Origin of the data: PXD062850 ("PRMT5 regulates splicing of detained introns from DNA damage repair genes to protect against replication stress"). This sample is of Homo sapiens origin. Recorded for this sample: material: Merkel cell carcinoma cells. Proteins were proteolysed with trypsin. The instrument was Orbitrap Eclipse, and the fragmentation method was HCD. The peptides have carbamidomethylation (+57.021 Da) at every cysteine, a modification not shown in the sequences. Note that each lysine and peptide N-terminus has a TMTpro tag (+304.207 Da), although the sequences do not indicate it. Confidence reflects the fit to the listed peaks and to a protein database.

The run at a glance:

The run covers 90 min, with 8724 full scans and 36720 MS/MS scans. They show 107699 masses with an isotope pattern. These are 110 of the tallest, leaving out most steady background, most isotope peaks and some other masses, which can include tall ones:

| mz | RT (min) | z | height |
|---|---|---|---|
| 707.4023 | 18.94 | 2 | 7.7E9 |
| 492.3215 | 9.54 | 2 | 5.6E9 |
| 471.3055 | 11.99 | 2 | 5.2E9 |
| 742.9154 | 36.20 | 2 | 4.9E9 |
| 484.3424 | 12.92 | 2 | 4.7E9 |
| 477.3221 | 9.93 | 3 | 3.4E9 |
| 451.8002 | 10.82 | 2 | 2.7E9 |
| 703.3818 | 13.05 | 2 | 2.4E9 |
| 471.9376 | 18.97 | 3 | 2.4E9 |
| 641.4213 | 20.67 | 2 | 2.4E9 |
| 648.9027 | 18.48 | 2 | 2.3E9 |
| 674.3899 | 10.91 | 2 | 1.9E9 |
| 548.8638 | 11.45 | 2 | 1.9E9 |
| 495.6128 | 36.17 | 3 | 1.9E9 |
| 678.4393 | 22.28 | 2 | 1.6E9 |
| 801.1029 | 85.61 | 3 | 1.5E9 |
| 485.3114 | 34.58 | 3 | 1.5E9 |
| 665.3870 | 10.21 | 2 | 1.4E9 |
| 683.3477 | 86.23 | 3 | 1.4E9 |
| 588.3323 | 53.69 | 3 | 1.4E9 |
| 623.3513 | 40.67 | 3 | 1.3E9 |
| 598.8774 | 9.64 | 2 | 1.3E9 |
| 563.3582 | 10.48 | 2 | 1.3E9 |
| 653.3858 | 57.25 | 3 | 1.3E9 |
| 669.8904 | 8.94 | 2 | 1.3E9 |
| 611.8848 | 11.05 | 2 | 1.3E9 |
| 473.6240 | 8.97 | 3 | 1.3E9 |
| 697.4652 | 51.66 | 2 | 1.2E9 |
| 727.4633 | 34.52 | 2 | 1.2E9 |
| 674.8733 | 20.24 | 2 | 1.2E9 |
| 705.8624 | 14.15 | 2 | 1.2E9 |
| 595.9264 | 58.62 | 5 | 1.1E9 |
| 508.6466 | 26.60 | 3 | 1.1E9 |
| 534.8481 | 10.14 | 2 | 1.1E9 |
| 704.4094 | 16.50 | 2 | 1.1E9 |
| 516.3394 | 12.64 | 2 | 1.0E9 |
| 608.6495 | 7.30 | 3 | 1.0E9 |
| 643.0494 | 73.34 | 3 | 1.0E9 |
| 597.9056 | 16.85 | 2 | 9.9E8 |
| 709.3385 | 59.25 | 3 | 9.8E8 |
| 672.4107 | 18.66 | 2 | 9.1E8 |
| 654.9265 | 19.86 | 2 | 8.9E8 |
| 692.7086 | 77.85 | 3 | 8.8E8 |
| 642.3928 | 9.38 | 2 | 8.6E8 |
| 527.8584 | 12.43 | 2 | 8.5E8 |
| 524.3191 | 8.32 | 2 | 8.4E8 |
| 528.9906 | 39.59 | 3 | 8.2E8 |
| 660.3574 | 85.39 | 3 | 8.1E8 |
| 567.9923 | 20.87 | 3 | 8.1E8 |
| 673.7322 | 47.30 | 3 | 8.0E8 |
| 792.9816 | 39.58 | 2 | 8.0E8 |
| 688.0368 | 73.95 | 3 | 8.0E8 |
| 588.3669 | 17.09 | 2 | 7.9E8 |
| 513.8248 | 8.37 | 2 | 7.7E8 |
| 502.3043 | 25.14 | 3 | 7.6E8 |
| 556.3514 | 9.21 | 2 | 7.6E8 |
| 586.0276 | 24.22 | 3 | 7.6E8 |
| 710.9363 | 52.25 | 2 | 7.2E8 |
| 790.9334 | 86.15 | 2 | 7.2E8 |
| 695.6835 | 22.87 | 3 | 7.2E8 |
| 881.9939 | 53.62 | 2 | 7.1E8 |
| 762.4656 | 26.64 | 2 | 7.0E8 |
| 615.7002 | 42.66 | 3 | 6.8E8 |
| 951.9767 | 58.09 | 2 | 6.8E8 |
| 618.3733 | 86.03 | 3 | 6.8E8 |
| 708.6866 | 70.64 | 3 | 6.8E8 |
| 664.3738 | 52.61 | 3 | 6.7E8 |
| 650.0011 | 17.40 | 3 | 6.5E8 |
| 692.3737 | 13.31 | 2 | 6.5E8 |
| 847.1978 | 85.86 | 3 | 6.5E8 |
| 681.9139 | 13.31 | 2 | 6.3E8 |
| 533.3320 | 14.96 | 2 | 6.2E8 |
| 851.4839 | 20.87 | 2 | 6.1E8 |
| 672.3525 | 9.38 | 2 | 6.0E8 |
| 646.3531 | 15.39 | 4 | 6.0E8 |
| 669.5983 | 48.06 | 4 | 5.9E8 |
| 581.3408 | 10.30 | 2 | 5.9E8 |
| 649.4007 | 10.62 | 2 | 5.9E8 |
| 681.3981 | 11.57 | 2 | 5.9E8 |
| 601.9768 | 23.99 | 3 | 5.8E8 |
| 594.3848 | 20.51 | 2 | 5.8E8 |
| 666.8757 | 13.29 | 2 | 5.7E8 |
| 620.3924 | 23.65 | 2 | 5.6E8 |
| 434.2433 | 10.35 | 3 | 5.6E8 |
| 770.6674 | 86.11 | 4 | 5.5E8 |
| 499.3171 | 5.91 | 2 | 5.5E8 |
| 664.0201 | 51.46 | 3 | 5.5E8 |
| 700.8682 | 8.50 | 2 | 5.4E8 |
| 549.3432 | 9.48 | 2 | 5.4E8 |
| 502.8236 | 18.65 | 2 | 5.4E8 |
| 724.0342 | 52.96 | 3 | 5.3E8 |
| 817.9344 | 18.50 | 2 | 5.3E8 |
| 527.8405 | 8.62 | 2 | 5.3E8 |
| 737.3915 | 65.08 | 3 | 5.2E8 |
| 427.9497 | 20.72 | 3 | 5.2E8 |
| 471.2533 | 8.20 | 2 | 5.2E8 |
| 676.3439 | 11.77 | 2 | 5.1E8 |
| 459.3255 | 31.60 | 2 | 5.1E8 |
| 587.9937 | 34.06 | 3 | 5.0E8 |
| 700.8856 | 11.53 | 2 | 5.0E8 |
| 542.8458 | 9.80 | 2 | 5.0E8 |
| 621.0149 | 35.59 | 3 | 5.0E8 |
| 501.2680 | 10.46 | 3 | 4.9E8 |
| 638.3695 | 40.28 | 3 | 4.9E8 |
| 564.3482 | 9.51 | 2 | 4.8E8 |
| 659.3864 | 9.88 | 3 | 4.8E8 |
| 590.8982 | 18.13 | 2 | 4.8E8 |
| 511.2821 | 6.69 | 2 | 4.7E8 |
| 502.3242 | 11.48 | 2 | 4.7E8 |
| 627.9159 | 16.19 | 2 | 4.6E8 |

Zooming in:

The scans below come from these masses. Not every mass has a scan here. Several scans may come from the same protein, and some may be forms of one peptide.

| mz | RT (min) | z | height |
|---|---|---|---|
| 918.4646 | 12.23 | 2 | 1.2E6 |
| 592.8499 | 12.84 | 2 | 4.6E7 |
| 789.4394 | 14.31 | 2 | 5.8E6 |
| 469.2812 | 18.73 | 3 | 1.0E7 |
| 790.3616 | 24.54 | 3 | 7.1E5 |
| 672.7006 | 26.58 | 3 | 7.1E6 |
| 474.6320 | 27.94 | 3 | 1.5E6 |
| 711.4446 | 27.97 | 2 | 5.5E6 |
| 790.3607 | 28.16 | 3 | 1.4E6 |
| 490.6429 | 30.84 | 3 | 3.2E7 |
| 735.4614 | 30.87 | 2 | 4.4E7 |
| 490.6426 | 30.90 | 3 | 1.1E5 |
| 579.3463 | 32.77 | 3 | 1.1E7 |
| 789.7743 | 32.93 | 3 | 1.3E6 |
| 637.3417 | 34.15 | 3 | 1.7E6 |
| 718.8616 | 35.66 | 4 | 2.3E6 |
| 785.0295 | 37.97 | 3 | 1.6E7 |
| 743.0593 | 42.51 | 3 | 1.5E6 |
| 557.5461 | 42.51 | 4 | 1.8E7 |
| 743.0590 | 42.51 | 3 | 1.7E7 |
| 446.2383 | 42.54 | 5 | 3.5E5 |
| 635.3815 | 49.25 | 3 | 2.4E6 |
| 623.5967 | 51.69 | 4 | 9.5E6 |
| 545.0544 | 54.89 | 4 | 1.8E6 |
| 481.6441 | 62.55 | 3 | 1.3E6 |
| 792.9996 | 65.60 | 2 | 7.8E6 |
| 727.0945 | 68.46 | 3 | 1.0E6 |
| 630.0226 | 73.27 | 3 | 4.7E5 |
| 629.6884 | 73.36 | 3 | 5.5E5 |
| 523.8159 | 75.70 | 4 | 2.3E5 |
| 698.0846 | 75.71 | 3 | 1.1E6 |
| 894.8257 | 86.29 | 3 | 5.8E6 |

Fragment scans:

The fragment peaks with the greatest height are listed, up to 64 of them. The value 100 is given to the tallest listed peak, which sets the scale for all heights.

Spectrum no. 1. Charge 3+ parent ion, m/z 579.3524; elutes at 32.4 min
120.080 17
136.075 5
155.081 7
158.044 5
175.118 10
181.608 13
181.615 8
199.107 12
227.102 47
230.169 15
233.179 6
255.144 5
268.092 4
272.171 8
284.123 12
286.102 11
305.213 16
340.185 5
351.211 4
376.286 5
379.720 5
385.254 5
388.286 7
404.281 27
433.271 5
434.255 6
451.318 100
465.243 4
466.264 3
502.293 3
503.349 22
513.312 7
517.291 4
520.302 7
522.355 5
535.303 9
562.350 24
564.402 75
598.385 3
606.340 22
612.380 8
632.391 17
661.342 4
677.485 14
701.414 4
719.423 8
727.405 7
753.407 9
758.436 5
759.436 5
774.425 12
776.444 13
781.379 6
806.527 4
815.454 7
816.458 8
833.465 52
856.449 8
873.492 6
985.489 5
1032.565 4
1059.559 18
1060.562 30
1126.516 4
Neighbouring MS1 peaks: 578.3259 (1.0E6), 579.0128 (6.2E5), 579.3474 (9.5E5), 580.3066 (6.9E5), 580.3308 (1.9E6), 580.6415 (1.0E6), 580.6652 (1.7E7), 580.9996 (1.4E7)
Ions assigned: 155.081 int(GP), 199.107 int(PE-CO), 227.102 int(PE), 284.123 int(GPE), 305.213 whole tag, 340.185 int(PEI), 376.286 a1, 404.281 b1, 451.318 y1, 503.349 b2, 564.402 y2, 632.391 b3, 677.485 y3, 701.414 b4-H2O, 719.423 b4, 758.436 b5-H2O, 776.444 b5, 806.527 y4, 815.454 b6-H2O, 833.465 b6, 1059.559 b8
Proposed sequence: VVESGGPEILK 99%
Protein: HEAT repeat-containing protein 1 (HEATR1, Q9H583)

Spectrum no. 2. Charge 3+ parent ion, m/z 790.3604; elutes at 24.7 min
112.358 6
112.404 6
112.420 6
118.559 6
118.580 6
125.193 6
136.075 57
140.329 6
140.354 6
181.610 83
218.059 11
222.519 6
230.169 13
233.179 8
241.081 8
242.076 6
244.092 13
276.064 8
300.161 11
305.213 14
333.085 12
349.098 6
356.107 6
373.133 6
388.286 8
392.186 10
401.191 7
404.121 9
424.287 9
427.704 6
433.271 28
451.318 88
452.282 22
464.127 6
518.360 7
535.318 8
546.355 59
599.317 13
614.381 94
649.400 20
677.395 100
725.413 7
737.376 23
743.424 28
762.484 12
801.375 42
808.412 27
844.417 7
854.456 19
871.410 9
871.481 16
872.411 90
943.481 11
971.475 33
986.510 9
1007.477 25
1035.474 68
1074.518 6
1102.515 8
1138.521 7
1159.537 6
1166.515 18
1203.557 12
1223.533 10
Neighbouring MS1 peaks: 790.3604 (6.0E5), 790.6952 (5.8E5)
Ions assigned: 136.075 immonium Y, 218.059 int(GC), 244.092 int(DQ), 276.064 int(CD), 305.213 whole tag, 333.085 int(GCD), 349.098 int(MGC), 373.133 int(DQE), 404.121 int(CDQ), 424.287 a1, 451.318 y1, 452.282 b1, 464.127 int(MGCD), 535.318 b2-CH4SO, 599.317 b2, 614.381 y2, 725.413 y3-H2O, 737.376 b4-CH4SO, 743.424 y3, 801.375 b4, 808.412 b5-CH4SO, 844.417 a5, 854.456 y4-NH3, 871.481 y4, 872.411 b5, 971.475 b6-CH4SO, 986.510 y5, 1007.477 a6, 1035.474 b6, 1102.515 b7-CH4SO, 1138.521 a7, 1159.537 b8-CH4SO, 1166.515 b7, 1203.557 y7, 1223.533 b8
Proposed sequence: FM(+15.99)SDAYMGCDQEYK 99%
Protein: U5 small nuclear ribonucleoprotein 200 kDa helicase (SNRNP200, O75643)

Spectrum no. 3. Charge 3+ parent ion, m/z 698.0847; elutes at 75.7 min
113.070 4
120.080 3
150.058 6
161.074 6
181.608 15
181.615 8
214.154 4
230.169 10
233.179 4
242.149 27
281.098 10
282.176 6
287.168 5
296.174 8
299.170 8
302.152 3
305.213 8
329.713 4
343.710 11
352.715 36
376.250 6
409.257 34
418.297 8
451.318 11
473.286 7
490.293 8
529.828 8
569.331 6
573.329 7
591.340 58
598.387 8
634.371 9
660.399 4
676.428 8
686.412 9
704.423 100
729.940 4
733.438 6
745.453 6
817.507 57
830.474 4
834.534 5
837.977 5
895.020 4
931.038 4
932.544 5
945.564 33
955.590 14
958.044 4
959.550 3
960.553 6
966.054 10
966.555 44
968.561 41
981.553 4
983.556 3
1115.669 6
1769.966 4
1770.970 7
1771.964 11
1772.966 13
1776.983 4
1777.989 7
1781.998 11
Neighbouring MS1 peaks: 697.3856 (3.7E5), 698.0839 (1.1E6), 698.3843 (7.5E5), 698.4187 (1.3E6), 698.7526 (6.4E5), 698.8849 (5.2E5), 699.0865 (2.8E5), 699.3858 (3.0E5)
Ions assigned: 120.080 immonium F, 305.213 whole tag, 418.297 b1, 451.318 y1, 569.331 b7²⁺, 598.387 y2, 634.371 b3, 729.940 y9²⁺, 733.438 b4, 745.453 y3, 837.977 y11²⁺, 955.590 y5, 981.553 b6
Proposed sequence: LSEVTFRPLFFK 90%
Protein: HEAT repeat-containing protein 1 (HEATR1, Q9H583)

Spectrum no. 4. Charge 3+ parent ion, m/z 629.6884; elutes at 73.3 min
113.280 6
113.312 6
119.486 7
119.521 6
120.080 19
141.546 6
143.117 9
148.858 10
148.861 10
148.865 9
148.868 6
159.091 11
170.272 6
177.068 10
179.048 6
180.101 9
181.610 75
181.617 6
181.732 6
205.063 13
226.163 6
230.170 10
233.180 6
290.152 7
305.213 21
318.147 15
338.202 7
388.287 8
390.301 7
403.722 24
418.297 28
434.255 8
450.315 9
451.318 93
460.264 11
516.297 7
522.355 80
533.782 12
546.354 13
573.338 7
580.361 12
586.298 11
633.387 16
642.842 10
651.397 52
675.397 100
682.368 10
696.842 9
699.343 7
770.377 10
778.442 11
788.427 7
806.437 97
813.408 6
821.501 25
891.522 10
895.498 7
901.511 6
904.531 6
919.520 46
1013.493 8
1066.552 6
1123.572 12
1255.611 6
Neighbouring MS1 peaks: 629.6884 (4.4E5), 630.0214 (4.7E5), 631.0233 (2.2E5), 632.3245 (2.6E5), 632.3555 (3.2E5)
Ions assigned: 177.068 int(M(+15.99)G-CO), 205.063 int(M(+15.99)G), 226.163 y1²⁺, 305.213 whole tag, 318.147 int(LM(+15.99)G), 390.301 a1, 418.297 b1, 451.318 y1, 522.355 y2, 546.354 b2, 633.387 y3-H2O, 651.397 y3, 675.397 b3, 778.442 a4, 788.427 b4-H2O, 806.437 b4, 821.501 y5, 891.522 a5, 901.511 b5-H2O, 919.520 b5, 1066.552 b6, 1123.572 b7
Proposed sequence: LQEMLM(+15.99)GLEAK 99%
Protein: Centrosome-associated protein CEP250 (CEP250, Q9BV73)

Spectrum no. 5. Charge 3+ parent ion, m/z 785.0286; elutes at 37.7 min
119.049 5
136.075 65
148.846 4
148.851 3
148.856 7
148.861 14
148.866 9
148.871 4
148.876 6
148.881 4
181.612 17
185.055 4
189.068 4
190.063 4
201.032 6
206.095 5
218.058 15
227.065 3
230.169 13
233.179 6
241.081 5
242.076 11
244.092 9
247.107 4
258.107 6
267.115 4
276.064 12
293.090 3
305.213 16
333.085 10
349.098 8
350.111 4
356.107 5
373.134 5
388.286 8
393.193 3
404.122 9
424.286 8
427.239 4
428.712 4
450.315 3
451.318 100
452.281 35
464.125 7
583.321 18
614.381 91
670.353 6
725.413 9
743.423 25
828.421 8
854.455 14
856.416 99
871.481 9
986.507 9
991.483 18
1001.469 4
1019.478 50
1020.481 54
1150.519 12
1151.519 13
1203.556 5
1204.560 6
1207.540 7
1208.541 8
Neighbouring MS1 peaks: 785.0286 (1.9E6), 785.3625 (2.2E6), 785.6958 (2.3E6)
Against scan 2, this peptide measures about 16.00 Da lighter. Shared peaks include that scan's b1, y1, y2, y3, y4, y5 and y7. Shifted by that mass: scan 2's b2 to 583.321, b5 to 856.416, b6 to 1019.478, b7 to 1150.519, b8 to 1207.540.
Ions assigned: 136.075 immonium Y, 189.068 int(MG), 190.063 int(GC-CO), 218.058 int(GC), 244.092 int(DQ), 258.107 int(QE), 276.064 int(CD), 305.213 whole tag, 333.085 int(GCD), 349.098 int(MGC), 373.134 int(DQE), 404.122 int(CDQ), 424.286 a1, 427.239 y4-H2O²⁺, 451.318 y1, 452.281 b1, 464.125 int(MGCD), 583.321 b2, 614.381 y2, 670.353 b3, 725.413 y3-H2O, 743.423 y3, 828.421 a5, 854.455 y4-NH3, 856.416 b5, 871.481 y4, 986.507 y5, 991.483 a6, 1001.469 b6-H2O, 1019.478 b6, 1020.481 b6 13C, 1150.519 b7, 1151.519 b7 13C, 1203.556 y7, 1204.560 y7 13C, 1207.540 b8, 1208.541 b8 13C
Proposed sequence: FMSDAYMGCDQEYK 99%
Protein: U5 small nuclear ribonucleoprotein 200 kDa helicase (SNRNP200, O75643)

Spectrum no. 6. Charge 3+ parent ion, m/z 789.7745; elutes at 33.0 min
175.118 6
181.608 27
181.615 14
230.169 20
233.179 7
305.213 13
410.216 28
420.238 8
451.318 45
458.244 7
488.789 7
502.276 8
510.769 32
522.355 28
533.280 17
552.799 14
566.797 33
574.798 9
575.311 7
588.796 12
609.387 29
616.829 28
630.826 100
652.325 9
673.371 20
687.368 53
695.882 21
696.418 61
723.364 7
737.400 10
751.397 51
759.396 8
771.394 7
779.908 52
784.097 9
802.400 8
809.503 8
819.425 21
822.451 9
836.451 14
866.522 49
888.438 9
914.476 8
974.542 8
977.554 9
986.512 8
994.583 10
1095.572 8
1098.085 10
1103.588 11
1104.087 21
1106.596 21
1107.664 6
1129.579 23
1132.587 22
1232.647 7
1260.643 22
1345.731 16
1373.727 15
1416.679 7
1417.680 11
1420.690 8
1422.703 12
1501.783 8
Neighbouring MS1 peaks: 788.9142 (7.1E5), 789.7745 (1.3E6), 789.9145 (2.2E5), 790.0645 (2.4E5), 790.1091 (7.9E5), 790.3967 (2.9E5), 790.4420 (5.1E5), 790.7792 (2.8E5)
Ions assigned: 305.213 whole tag, 410.216 b4²⁺, 420.238 b1, 451.318 y1, 458.244 b5-NH3²⁺, 488.789 y7-H2O²⁺, 502.276 b6²⁺, 522.355 y2, 566.797 b7²⁺, 609.387 y3, 630.826 b8²⁺, 687.368 b9²⁺, 696.418 y4, 751.397 b10²⁺, 771.394 b11-NH3²⁺, 779.908 b11²⁺, 784.097 p-NH3³⁺, 802.400 b4-NH3, 809.503 y5, 819.425 b4, 836.451 b12²⁺, 866.522 y6, 914.476 b14-H2O²⁺, 974.542 y15²⁺, 977.554 y7-NH3, 986.512 b6-NH3, 994.583 y7, 1107.664 y8, 1132.587 b7, 1232.647 a8, 1260.643 b8, 1345.731 a9, 1373.727 b9, 1501.783 b10
Proposed sequence: DRQDLAEQLQGLSSAK 99%
Protein: Centrosome-associated protein CEP250 (CEP250, Q9BV73)

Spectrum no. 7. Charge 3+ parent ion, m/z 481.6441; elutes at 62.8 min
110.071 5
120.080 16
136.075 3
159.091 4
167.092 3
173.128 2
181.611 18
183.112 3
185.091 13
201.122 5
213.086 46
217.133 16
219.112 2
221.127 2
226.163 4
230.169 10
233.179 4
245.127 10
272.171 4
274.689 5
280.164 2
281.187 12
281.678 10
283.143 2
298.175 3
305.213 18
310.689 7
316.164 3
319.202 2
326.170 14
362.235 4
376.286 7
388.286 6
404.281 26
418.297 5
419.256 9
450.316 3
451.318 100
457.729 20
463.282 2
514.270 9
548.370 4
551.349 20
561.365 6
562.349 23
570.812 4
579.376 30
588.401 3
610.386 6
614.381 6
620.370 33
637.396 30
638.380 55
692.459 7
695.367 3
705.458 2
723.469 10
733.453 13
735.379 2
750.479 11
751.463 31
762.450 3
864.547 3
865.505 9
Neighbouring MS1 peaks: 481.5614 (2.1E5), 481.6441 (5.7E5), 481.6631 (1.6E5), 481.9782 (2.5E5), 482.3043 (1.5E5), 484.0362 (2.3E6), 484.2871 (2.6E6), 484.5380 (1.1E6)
Ions assigned: 120.080 immonium F, 173.128 int(SL-CO), 183.112 int(SL-H2O), 201.122 int(SL), 226.163 y1²⁺, 281.678 y2-NH3²⁺, 305.213 whole tag, 376.286 a1, 404.281 b1, 451.318 y1, 551.349 b2, 561.365 y2-H2O, 562.349 y2-NH3, 579.376 y2, 610.386 a3, 620.370 b3-H2O, 638.380 b3, 692.459 y3, 723.469 a4, 733.453 b4-H2O, 751.463 b4, 864.547 b5
Proposed sequence: VFSLLQK 99%
Protein: HEAT repeat-containing protein 1 (HEATR1, Q9H583)

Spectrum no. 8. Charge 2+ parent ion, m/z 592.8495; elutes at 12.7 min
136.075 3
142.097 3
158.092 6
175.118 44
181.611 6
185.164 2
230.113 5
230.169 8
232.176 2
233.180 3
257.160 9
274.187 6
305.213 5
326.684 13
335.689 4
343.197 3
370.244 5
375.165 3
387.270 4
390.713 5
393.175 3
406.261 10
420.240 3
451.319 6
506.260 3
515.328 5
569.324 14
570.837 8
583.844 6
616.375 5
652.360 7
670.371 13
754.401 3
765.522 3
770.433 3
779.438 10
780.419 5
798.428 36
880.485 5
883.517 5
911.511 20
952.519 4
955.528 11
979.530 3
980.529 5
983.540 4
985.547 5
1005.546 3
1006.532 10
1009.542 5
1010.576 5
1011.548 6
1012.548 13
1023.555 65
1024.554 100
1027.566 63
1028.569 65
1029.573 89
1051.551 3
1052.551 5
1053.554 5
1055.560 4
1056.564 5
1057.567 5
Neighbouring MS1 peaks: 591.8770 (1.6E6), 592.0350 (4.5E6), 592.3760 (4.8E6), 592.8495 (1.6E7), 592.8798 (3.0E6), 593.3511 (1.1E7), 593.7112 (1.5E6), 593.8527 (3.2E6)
Ions assigned: 136.075 immonium Y, 158.092 y1-NH3, 175.118 y1, 257.160 y2-NH3, 274.187 y2, 305.213 whole tag, 343.197 int(TQL), 370.244 y3-NH3, 375.165 int(YTQ-H2O), 387.270 y3, 393.175 int(YTQ), 406.261 b1, 506.260 int(YTQL), 515.328 y4, 569.324 b2, 583.844 p-H2O²⁺, 616.375 y5, 652.360 b3-H2O, 670.371 b3, 770.433 a4, 779.438 y6, 780.419 b4-H2O, 798.428 b4, 883.517 a5, 911.511 b5, 1010.576 b6
Proposed sequence: TYTQLVR 99%
Protein: U5 small nuclear ribonucleoprotein 200 kDa helicase (SNRNP200, O75643)

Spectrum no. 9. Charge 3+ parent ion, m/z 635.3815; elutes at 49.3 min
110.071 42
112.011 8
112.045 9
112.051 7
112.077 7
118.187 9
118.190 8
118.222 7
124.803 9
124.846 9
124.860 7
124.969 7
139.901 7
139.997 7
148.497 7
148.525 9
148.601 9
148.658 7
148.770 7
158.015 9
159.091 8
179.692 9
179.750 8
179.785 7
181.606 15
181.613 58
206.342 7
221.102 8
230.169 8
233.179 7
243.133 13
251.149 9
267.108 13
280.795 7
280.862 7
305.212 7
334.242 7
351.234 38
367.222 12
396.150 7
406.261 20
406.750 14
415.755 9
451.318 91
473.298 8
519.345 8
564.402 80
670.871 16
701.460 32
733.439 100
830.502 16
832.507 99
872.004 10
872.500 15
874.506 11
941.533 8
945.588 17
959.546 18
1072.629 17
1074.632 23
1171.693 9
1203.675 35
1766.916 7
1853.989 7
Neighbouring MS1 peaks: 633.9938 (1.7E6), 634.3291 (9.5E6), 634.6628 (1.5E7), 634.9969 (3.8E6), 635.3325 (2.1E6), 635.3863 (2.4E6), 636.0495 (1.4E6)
Ions assigned: 110.071 immonium H, 243.133 int(LE), 251.149 int(HL), 267.108 int(EH), 305.212 whole tag, 351.234 y3²⁺, 396.150 int(EEH), 406.261 b1, 406.750 y4-H2O²⁺, 415.755 y4²⁺, 451.318 y1, 519.345 b2, 564.402 y2, 670.871 b9²⁺, 701.460 y3, 733.439 b4, 830.502 y4, 832.507 b5, 941.533 y5-H2O, 945.588 b6, 959.546 y5, 1072.629 y6, 1074.632 b7, 1171.693 y7, 1203.675 b8
Proposed sequence: TLDVVLEEHLK 99%
Protein: HEAT repeat-containing protein 1 (HEATR1, Q9H583)

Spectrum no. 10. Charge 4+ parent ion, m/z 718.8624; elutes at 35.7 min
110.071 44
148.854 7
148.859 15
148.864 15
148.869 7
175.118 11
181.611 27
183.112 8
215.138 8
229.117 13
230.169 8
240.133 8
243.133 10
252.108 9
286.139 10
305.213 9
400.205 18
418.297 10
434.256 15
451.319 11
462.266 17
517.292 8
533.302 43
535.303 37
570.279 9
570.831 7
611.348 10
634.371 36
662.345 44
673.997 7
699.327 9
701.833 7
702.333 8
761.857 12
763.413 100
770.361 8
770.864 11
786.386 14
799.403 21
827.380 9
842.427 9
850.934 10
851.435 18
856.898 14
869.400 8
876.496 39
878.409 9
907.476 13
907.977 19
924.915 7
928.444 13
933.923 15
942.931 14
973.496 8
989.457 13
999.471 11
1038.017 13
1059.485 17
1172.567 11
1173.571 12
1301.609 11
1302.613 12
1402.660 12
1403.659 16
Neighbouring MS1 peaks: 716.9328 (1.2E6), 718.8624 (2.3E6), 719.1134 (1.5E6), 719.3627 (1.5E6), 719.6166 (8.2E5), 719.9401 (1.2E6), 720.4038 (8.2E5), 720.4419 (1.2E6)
Ions assigned: 110.071 immonium H, 175.118 y1, 215.138 int(EI-CO), 229.117 int(VE), 243.133 int(EI), 252.108 int(NH), 305.213 whole tag, 400.205 y7²⁺, 434.256 b1, 462.266 y4, 517.292 b2-H2O, 533.302 y5, 535.303 b2, 634.371 b3, 662.345 y6, 701.833 y12²⁺, 702.333 y12²⁺ 13C, 763.413 b4, 770.361 y13²⁺, 770.864 y13²⁺ 13C, 799.403 y7, 827.380 y14²⁺, 842.427 b12-NH3²⁺, 850.934 b12²⁺, 851.435 b12²⁺ 13C, 869.400 y15-NH3²⁺, 876.496 b5, 907.476 b13²⁺, 907.977 b13²⁺ 13C, 928.444 y8, 933.923 y16-NH3²⁺, 1059.485 y9, 1172.567 y10, 1173.571 y10 13C, 1301.609 y11, 1302.613 y11 13C, 1402.660 y12, 1403.659 y12 13C
Proposed sequence: ETVEILETNHTELMEHEASLSR 99%
Protein: Centrosome-associated protein CEP250 (CEP250, Q9BV73)

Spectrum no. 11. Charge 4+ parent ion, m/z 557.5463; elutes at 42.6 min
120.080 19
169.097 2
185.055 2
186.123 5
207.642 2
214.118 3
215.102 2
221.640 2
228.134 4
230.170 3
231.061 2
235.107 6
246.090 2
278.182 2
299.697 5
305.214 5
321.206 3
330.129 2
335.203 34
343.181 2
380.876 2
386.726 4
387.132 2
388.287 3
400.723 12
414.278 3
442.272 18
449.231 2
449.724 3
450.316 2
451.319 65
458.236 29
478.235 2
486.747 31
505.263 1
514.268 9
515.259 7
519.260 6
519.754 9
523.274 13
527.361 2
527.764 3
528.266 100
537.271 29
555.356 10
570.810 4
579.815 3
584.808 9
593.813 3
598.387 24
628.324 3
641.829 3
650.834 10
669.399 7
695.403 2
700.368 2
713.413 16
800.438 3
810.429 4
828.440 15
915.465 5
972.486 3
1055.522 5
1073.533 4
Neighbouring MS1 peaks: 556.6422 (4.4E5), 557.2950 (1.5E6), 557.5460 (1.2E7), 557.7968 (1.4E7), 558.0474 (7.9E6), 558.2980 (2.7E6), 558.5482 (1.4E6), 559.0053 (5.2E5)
Ions assigned: 120.080 immonium F, 186.123 int(NV-CO), 214.118 int(NV), 215.102 int(VD), 221.640 b1²⁺, 228.134 int(IN), 231.061 int(DD), 246.090 int(NM), 278.182 b2²⁺, 299.697 y2²⁺, 305.214 whole tag, 330.129 int(VDD), 335.203 b3²⁺, 400.723 b4²⁺, 414.278 a1, 442.272 b1, 449.231 b5-H2O²⁺, 449.724 b5-NH3²⁺, 451.319 y1, 458.236 b5²⁺, 478.235 b6-NH3²⁺, 486.747 b6²⁺, 527.361 a2, 528.266 b7-H2O²⁺, 537.271 b7²⁺, 555.356 b2, 584.808 b8-H2O²⁺, 593.813 b8²⁺, 598.387 y2, 641.829 b9-H2O²⁺, 650.834 b9²⁺, 669.399 b3, 695.403 y3-H2O, 700.368 b10²⁺, 713.413 y3, 800.438 b4, 810.429 y4-H2O, 828.440 y4, 915.465 b5, 972.486 b6, 1055.522 b7-H2O, 1073.533 b7
Proposed sequence: HINMDGTINVDDFK 99%
Protein: U5 small nuclear ribonucleoprotein 200 kDa helicase (SNRNP200, O75643)

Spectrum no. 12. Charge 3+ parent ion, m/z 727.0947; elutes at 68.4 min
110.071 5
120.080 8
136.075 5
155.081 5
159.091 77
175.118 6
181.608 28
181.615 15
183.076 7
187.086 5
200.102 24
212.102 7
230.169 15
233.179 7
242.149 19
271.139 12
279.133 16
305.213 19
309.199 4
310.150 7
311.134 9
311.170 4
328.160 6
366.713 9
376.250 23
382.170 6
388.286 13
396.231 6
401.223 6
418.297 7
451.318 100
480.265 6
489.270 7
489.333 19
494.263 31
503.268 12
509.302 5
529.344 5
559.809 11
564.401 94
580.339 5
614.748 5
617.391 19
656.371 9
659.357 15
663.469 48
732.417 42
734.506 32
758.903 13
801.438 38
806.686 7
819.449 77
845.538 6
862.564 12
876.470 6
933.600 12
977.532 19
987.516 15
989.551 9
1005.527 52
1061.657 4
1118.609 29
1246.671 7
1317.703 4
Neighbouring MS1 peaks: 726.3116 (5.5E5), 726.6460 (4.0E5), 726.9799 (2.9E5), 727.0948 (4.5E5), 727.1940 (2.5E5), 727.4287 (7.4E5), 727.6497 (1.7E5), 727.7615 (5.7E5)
Ions assigned: 159.091 immonium W, 200.102 int(QA), 242.149 int(LQ), 271.139 int(AQA), 305.213 whole tag, 328.160 int(QAQ), 376.250 b1, 451.318 y1, 489.333 b2, 564.401 y2, 617.391 b3, 663.469 y3, 732.417 b4, 734.506 y4, 801.438 b5-H2O, 819.449 b5, 845.538 y5-NH3, 862.564 y5, 933.600 y6, 977.532 a6, 987.516 b6-H2O, 1005.527 b6, 1061.657 y7, 1118.609 b7, 1246.671 b8, 1317.703 b9
Proposed sequence: ALQDSWLQAQAVLK 99%
Protein: Centrosome-associated protein CEP250 (CEP250, Q9BV73)

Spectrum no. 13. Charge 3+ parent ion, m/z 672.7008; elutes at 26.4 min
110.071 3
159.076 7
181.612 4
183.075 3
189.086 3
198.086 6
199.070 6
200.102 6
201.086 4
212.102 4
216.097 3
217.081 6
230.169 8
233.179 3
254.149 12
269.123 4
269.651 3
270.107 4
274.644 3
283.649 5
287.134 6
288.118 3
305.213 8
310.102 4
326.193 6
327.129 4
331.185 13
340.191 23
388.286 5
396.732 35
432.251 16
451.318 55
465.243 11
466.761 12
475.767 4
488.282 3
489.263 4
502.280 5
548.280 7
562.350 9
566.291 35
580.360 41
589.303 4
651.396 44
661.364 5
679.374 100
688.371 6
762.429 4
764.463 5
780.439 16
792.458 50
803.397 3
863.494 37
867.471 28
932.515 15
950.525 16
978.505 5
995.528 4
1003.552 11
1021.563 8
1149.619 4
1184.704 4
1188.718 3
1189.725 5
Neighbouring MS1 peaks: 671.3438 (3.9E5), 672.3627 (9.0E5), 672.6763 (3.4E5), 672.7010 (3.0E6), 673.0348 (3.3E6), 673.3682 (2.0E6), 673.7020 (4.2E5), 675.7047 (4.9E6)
Ions assigned: 159.076 int(AS), 183.075 int(EA-H2O), 189.086 int(SE-CO), 198.086 int(QS-H2O), 199.070 int(SE-H2O), 200.102 int(AQ), 201.086 int(EA), 216.097 int(QS), 217.081 int(SE), 269.123 int(SAQ-H2O), 270.107 int(SEA-H2O), 287.134 int(SAQ), 288.118 int(SEA), 305.213 whole tag, 451.318 y1, 465.243 b1, 489.263 y6-H2O²⁺, 548.280 b2-H2O, 562.350 y2-H2O, 566.291 b2, 580.360 y2, 651.396 y3, 661.364 b3-H2O, 679.374 b3, 762.429 y4-H2O, 764.463 a4, 780.439 y4, 792.458 b4, 863.494 b5, 867.471 y5, 932.515 b6-H2O, 950.525 b6, 978.505 y6-NH3, 995.528 y6, 1003.552 b7-H2O, 1021.563 b7, 1149.619 b8
Proposed sequence: CTLLASAQSEAEK 99%
Protein: U5 small nuclear ribonucleoprotein 200 kDa helicase (SNRNP200, O75643)

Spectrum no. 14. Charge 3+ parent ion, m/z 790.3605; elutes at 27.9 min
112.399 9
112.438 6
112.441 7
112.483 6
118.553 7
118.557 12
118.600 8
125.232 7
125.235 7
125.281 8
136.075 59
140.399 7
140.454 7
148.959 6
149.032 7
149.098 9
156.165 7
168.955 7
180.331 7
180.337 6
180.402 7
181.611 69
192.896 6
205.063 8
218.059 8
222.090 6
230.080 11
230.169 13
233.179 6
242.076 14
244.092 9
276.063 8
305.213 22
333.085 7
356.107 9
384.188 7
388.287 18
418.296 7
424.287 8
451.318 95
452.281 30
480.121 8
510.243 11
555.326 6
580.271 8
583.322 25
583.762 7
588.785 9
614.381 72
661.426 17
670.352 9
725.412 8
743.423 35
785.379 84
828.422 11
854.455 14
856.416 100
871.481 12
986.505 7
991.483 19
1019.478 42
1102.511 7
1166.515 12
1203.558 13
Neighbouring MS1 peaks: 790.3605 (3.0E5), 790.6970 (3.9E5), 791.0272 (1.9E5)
The same precursor as scan 2, but 3 min later. A modification may sit on another residue here, which would move the fragments between the two sites. Shared peaks include that scan's b1, b7, y1, y2, y3, y4, y5 and y7.
Ions assigned: 136.075 immonium Y, 205.063 int(M(+15.99)G), 218.059 int(GC), 244.092 int(DQ), 276.063 int(CD), 305.213 whole tag, 333.085 int(GCD), 424.287 a1, 451.318 y1, 452.281 b1, 480.121 int(M(+15.99)GCD), 555.326 a2, 583.322 b2, 614.381 y2, 670.352 b3, 725.412 y3-H2O, 743.423 y3, 785.379 b4, 828.422 a5, 854.455 y4-NH3, 856.416 b5, 871.481 y4, 986.505 y5, 991.483 a6, 1019.478 b6, 1102.511 b7-CH4SO, 1166.515 b7, 1203.558 y7
Proposed sequence: FMSDAYM(+15.99)GCDQEYK 99%
Protein: U5 small nuclear ribonucleoprotein 200 kDa helicase (SNRNP200, O75643)

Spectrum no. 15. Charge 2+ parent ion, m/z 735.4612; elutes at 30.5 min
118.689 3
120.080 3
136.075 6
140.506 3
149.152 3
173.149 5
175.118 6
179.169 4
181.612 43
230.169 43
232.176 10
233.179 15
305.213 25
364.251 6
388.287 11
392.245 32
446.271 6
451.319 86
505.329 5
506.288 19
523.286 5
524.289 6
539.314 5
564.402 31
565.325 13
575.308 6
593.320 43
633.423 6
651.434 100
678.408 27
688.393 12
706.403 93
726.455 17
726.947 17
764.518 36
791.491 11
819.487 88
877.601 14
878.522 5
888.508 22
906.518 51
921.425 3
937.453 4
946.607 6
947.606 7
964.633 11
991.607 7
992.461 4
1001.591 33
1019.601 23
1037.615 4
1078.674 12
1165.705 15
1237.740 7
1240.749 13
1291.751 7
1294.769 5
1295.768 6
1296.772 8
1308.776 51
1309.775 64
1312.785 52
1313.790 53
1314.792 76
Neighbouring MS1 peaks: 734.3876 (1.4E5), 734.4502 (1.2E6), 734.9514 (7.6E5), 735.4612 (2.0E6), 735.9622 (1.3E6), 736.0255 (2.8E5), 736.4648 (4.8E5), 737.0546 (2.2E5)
Ions assigned: 305.213 whole tag, 364.251 a1, 392.245 b1, 451.319 y1, 506.288 b2, 564.402 y2, 565.325 a3, 575.308 b3-H2O, 593.320 b3, 633.423 y3-H2O, 651.434 y3, 678.408 a4, 688.393 b4-H2O, 706.403 b4, 726.455 p-H2O²⁺, 726.947 p-NH3²⁺, 764.518 y4, 791.491 a5, 819.487 b5, 877.601 y5, 878.522 a6, 888.508 b6-H2O, 906.518 b6, 947.606 y6-NH3, 964.633 y6, 991.607 a7, 1001.591 b7-H2O, 1019.601 b7, 1078.674 y7
Proposed sequence: SNSLISIK 99%
Protein: U5 small nuclear ribonucleoprotein 200 kDa helicase (SNRNP200, O75643)

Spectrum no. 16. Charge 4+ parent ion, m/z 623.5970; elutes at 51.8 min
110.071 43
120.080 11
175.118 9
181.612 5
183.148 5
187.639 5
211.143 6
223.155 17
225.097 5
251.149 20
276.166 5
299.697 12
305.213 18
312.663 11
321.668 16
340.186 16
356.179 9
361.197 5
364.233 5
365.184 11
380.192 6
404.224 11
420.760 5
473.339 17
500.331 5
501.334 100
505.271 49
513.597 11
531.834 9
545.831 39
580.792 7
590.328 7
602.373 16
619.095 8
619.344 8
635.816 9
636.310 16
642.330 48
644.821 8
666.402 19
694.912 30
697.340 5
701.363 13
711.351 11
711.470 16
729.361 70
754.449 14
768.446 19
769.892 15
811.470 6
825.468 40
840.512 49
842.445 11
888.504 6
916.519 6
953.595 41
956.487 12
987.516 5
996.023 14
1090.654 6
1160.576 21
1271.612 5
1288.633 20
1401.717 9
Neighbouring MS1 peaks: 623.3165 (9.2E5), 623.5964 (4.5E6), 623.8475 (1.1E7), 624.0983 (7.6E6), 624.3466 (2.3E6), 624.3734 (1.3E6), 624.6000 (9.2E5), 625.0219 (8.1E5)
Ions assigned: 110.071 immonium H, 120.080 immonium F, 175.118 y1, 183.148 int(PL-CO), 211.143 int(PL), 223.155 int(LH-CO), 225.097 int(SH), 251.149 int(LH), 276.166 y2, 305.213 whole tag, 312.663 y5-H2O²⁺, 321.668 y5²⁺, 340.186 int(PLE), 356.179 y6-H2O²⁺, 364.233 int(LHI), 365.184 y6²⁺, 380.192 int(ELH), 404.224 y3, 473.339 a2, 501.334 b2, 505.271 y4, 513.597 y13³⁺, 545.831 b7²⁺, 580.792 y10²⁺, 590.328 int(PLELH), 602.373 b8²⁺, 619.095 p-H2O⁴⁺, 619.344 p-NH3⁴⁺, 635.816 y11-H2O²⁺, 636.310 y11-NH3²⁺, 642.330 y5, 644.821 y11²⁺, 666.402 b9²⁺, 694.912 b10²⁺, 701.363 y12²⁺, 711.351 y6-H2O, 711.470 b4, 729.361 y6, 768.446 b11²⁺, 769.892 y13²⁺, 825.468 b12²⁺, 840.512 b5, 842.445 y7, 916.519 b14-H2O²⁺, 953.595 b6, 956.487 y8, 987.516 y17-NH3²⁺, 996.023 y17²⁺, 1090.654 b7, 1160.576 y10, 1271.612 y11-NH3, 1288.633 y11, 1401.717 y12
Proposed sequence: PVPLELHIQGFNISHTQTR 99%
Protein: U5 small nuclear ribonucleoprotein 200 kDa helicase (SNRNP200, O75643)

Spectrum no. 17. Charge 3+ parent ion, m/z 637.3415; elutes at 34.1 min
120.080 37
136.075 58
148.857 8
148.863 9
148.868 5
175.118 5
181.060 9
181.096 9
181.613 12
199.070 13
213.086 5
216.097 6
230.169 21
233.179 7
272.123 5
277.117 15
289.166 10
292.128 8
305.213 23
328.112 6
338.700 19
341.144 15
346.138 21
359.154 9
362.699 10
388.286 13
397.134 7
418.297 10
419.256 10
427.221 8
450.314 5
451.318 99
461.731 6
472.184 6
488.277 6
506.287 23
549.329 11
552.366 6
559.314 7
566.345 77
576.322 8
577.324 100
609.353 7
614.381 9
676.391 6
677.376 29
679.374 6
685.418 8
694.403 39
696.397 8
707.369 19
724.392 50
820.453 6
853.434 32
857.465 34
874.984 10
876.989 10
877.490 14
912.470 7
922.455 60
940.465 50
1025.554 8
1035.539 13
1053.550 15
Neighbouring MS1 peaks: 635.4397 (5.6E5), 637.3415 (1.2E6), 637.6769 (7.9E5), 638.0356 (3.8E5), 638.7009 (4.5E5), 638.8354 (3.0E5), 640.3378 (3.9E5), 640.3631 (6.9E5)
Ions assigned: 120.080 immonium F, 136.075 immonium Y, 277.117 int(FE), 292.128 int(YQ), 305.213 whole tag, 338.700 y3-H2O²⁺, 419.256 b1, 451.318 y1, 488.277 b2-H2O, 506.287 b2, 549.329 a3, 559.314 b3-H2O, 566.345 y2, 577.324 b3, 676.391 y3-H2O, 677.376 y3-NH3, 694.403 y3, 696.397 a4, 707.369 b4-NH3, 724.392 b4, 853.434 b5, 857.465 y4, 912.470 a6, 922.455 b6-H2O, 940.465 b6, 1025.554 a7, 1035.539 b7-H2O, 1053.550 b7
Proposed sequence: NSAFESLYQDK 99%
Protein: U5 small nuclear ribonucleoprotein 200 kDa helicase (SNRNP200, O75643)

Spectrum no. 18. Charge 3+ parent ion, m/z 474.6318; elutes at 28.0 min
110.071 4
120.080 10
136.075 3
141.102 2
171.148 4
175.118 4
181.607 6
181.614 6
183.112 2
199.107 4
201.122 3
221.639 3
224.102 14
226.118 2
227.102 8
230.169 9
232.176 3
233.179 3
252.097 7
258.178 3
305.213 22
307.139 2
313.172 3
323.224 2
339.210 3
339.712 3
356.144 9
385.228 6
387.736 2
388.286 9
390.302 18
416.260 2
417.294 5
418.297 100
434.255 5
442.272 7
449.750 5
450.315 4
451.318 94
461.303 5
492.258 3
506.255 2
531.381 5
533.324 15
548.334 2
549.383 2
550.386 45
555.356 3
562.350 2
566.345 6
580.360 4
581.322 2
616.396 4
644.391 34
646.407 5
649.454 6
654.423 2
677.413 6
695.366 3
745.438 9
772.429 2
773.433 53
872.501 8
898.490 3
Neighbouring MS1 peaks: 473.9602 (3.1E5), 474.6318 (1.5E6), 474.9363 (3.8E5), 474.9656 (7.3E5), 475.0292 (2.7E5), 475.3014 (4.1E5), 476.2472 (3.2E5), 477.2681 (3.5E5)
Ions assigned: 199.107 int(PE-CO), 227.102 int(PE), 305.213 whole tag, 356.144 int(PEE), 390.302 a1, 418.297 b1, 451.318 y1, 550.386 y2, 616.396 a3, 644.391 b3, 649.454 y3, 745.438 a4, 773.433 b4, 872.501 b5
Proposed sequence: LPEEVVK 98%
Protein: U5 small nuclear ribonucleoprotein 200 kDa helicase (SNRNP200, O75643)

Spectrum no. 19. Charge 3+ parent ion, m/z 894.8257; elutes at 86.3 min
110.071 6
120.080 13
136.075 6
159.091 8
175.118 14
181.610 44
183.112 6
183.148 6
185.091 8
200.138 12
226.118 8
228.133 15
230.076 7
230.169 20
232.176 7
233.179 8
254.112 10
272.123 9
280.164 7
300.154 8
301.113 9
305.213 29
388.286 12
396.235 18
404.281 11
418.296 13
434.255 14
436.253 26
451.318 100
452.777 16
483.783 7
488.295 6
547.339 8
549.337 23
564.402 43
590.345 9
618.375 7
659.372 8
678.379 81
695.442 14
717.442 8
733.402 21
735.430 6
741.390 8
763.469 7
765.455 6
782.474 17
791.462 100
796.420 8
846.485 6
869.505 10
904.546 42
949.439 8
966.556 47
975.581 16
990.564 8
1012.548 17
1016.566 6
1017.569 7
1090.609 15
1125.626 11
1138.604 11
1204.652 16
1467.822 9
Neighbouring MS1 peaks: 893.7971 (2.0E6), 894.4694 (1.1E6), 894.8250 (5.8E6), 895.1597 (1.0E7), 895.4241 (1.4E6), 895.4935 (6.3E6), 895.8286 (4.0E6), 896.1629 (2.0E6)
Ions assigned: 185.091 int(PS), 200.138 int(NI-CO), 228.133 int(NI), 230.076 int(DN), 254.112 int(PSS-H2O), 272.123 int(PSS), 300.154 int(LAD), 301.113 int(ADN), 305.213 whole tag, 436.253 b1, 451.318 y1, 483.783 y6²⁺, 549.337 b2, 564.402 y2, 678.379 b3, 695.442 y3, 763.469 a4, 782.474 y4, 791.462 b4, 869.505 y5, 904.546 b5, 966.556 y6, 975.581 b6, 1090.609 b7, 1138.604 y8, 1204.652 b8
Proposed sequence: MIELLADNINLGDPSSMLK 99%
Protein: HEAT repeat-containing protein 1 (HEATR1, Q9H583)

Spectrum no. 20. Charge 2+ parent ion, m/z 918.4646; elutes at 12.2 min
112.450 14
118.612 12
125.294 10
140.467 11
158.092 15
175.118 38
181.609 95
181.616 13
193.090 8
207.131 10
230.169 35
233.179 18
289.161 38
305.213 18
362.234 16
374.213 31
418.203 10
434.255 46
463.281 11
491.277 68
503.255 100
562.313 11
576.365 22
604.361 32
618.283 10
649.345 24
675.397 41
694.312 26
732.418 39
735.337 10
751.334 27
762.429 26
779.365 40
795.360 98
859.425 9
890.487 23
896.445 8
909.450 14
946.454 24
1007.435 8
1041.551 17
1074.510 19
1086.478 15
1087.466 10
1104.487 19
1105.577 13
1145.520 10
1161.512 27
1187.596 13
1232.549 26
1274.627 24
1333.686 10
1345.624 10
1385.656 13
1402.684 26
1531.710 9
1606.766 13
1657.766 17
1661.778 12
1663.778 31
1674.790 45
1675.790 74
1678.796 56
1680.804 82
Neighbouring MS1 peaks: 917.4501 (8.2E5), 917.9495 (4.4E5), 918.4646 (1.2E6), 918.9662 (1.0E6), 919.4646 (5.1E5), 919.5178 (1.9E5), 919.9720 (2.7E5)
Ions assigned: 158.092 y1-NH3, 175.118 y1, 305.213 whole tag, 374.213 y3, 434.255 b1, 503.255 y4, 562.313 b2, 618.283 y5, 649.345 b3, 762.429 b4, 859.425 y7, 890.487 b5, 946.454 y8, 1074.510 y9, 1105.577 b7, 1187.596 y10, 1274.627 y11, 1333.686 b9, 1385.656 y12-NH3, 1402.684 y12
Proposed sequence: EQSLQSQLDEAQR 90%
Protein: Centrosome-associated protein CEP250 (CEP250, Q9BV73)

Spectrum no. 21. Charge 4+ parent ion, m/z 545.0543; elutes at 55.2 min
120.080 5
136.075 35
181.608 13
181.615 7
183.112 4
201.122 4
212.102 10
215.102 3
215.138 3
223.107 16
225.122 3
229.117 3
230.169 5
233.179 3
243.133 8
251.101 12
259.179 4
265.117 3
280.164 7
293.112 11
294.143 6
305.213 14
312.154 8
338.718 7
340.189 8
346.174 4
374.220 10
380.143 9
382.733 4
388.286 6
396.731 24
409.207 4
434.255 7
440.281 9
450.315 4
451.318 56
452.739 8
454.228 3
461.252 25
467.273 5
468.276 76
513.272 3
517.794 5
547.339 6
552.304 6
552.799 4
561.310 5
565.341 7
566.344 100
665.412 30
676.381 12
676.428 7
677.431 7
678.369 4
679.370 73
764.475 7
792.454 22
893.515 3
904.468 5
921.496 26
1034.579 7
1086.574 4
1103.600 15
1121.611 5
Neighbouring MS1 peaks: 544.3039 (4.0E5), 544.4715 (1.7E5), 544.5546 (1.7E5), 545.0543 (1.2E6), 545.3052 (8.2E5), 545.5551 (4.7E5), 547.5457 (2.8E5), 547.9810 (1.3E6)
Ions assigned: 136.075 immonium Y, 183.112 int(LS-H2O), 201.122 int(LS), 212.102 int(PN), 215.102 int(VD), 215.138 int(IE-CO), 223.107 int(SY-CO), 225.122 int(IE-H2O), 229.117 int(EV), 243.133 int(IE), 251.101 int(SY), 265.117 int(YE-CO), 293.112 int(YE), 305.213 whole tag, 380.143 int(SYE), 440.281 a1, 451.318 y1, 454.228 int(PNIE), 468.276 b1, 566.344 y2, 665.412 y3, 679.370 b3, 764.475 y4, 792.454 b4, 893.515 y5, 904.468 b5-NH3, 921.496 b5, 1034.579 b6, 1103.600 b7-H2O, 1121.611 b7
Proposed sequence: YPNIELSYEVVDK 99%
Protein: U5 small nuclear ribonucleoprotein 200 kDa helicase (SNRNP200, O75643)

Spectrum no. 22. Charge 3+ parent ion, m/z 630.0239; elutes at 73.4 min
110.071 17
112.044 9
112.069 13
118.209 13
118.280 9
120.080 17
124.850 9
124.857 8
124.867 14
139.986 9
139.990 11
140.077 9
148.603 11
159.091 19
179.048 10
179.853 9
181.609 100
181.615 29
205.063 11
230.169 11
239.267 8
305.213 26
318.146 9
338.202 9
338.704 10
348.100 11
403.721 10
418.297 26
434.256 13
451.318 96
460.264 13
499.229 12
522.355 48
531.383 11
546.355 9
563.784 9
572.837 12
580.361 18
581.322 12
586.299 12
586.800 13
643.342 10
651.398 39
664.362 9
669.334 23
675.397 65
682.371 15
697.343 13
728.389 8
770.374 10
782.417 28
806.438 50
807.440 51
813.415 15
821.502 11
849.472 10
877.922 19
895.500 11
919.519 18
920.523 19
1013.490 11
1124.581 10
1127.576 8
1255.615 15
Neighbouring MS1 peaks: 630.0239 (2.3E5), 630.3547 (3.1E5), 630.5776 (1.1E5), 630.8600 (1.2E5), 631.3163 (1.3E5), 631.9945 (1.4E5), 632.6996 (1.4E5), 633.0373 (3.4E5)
Ions assigned: 305.213 whole tag, 318.146 int(LM(+15.99)G), 418.297 b1, 451.318 y1, 522.355 y2, 546.355 b2, 651.398 y3, 675.397 b3, 806.438 b4, 807.440 b4 13C, 821.502 y5, 919.519 b5, 920.523 b5 13C
Proposed sequence: LQEMLM(+15.99)GLEAK as its M+1 isotope 99%
Protein: Centrosome-associated protein CEP250 (CEP250, Q9BV73)

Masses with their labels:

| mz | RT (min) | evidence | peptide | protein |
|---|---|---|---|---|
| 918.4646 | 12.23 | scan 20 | EQSLQSQLDEAQR | CEP250 |
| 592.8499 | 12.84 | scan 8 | TYTQLVR | SNRNP200 |
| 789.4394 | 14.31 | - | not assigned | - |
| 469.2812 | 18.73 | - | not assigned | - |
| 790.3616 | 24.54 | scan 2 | FM(+15.99)SDAYMGCDQEYK | SNRNP200 |
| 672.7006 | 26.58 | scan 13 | CTLLASAQSEAEK | SNRNP200 |
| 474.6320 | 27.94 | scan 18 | LPEEVVK | SNRNP200 |
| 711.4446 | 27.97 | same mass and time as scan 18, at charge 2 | LPEEVVK | SNRNP200 |
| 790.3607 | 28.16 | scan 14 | FMSDAYM(+15.99)GCDQEYK | SNRNP200 |
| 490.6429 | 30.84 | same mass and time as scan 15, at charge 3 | SNSLISIK | SNRNP200 |
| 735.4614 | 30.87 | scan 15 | SNSLISIK | SNRNP200 |
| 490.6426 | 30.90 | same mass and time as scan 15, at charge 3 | SNSLISIK | SNRNP200 |
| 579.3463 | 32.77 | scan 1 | VVESGGPEILK | HEATR1 |
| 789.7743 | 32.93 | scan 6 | DRQDLAEQLQGLSSAK | CEP250 |
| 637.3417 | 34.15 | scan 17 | NSAFESLYQDK | SNRNP200 |
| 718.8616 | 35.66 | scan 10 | ETVEILETNHTELMEHEASLSR | CEP250 |
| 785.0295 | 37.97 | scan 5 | FMSDAYMGCDQEYK | SNRNP200 |
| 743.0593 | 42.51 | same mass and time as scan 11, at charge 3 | HINMDGTINVDDFK | SNRNP200 |
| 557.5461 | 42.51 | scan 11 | HINMDGTINVDDFK | SNRNP200 |
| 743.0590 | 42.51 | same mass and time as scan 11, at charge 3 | HINMDGTINVDDFK | SNRNP200 |
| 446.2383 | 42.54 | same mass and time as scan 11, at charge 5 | HINMDGTINVDDFK | SNRNP200 |
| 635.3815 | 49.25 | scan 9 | TLDVVLEEHLK | HEATR1 |
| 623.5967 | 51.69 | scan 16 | PVPLELHIQGFNISHTQTR | SNRNP200 |
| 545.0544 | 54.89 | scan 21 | YPNIELSYEVVDK | SNRNP200 |
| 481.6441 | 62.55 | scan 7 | VFSLLQK | HEATR1 |
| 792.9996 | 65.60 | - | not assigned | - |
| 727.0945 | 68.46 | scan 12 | ALQDSWLQAQAVLK | CEP250 |
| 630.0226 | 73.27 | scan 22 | LQEMLM(+15.99)GLEAK as its M+1 isotope | CEP250 |
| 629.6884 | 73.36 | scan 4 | LQEMLM(+15.99)GLEAK | CEP250 |
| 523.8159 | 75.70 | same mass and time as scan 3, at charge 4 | LSEVTFRPLFFK | HEATR1 |
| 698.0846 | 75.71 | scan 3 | LSEVTFRPLFFK | HEATR1 |
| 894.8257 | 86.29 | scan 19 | MIELLADNINLGDPSSMLK | HEATR1 |

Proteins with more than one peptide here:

- Scans 1, 3, 7, 9 and 19: 5 peptides of HEAT repeat-containing protein 1 (HEATR1, Q9H583). These scans cover residues 439-449, 664-682, 729-735, 1534-1544 and 1907-1918 of its 2144 residues.
- Scans 2, 5, 8, 11, 13, 14, 15, 16, 17, 18 and 21: 9 peptides of U5 small nuclear ribonucleoprotein 200 kDa helicase (SNRNP200, O75643). These scans cover residues 331-343, 524-537, 604-610, 1135-1141, 1314-1324, 1520-1538, 2014-2026, 2073-2080 and 2108-2121 of its 2136 residues.
- Scans 4, 6, 10, 12, 20 and 22: 5 peptides of Centrosome-associated protein CEP250 (CEP250, Q9BV73). These scans cover residues 311-332, 524-534, 751-766, 1798-1810 and 1923-1936 of its 2442 residues.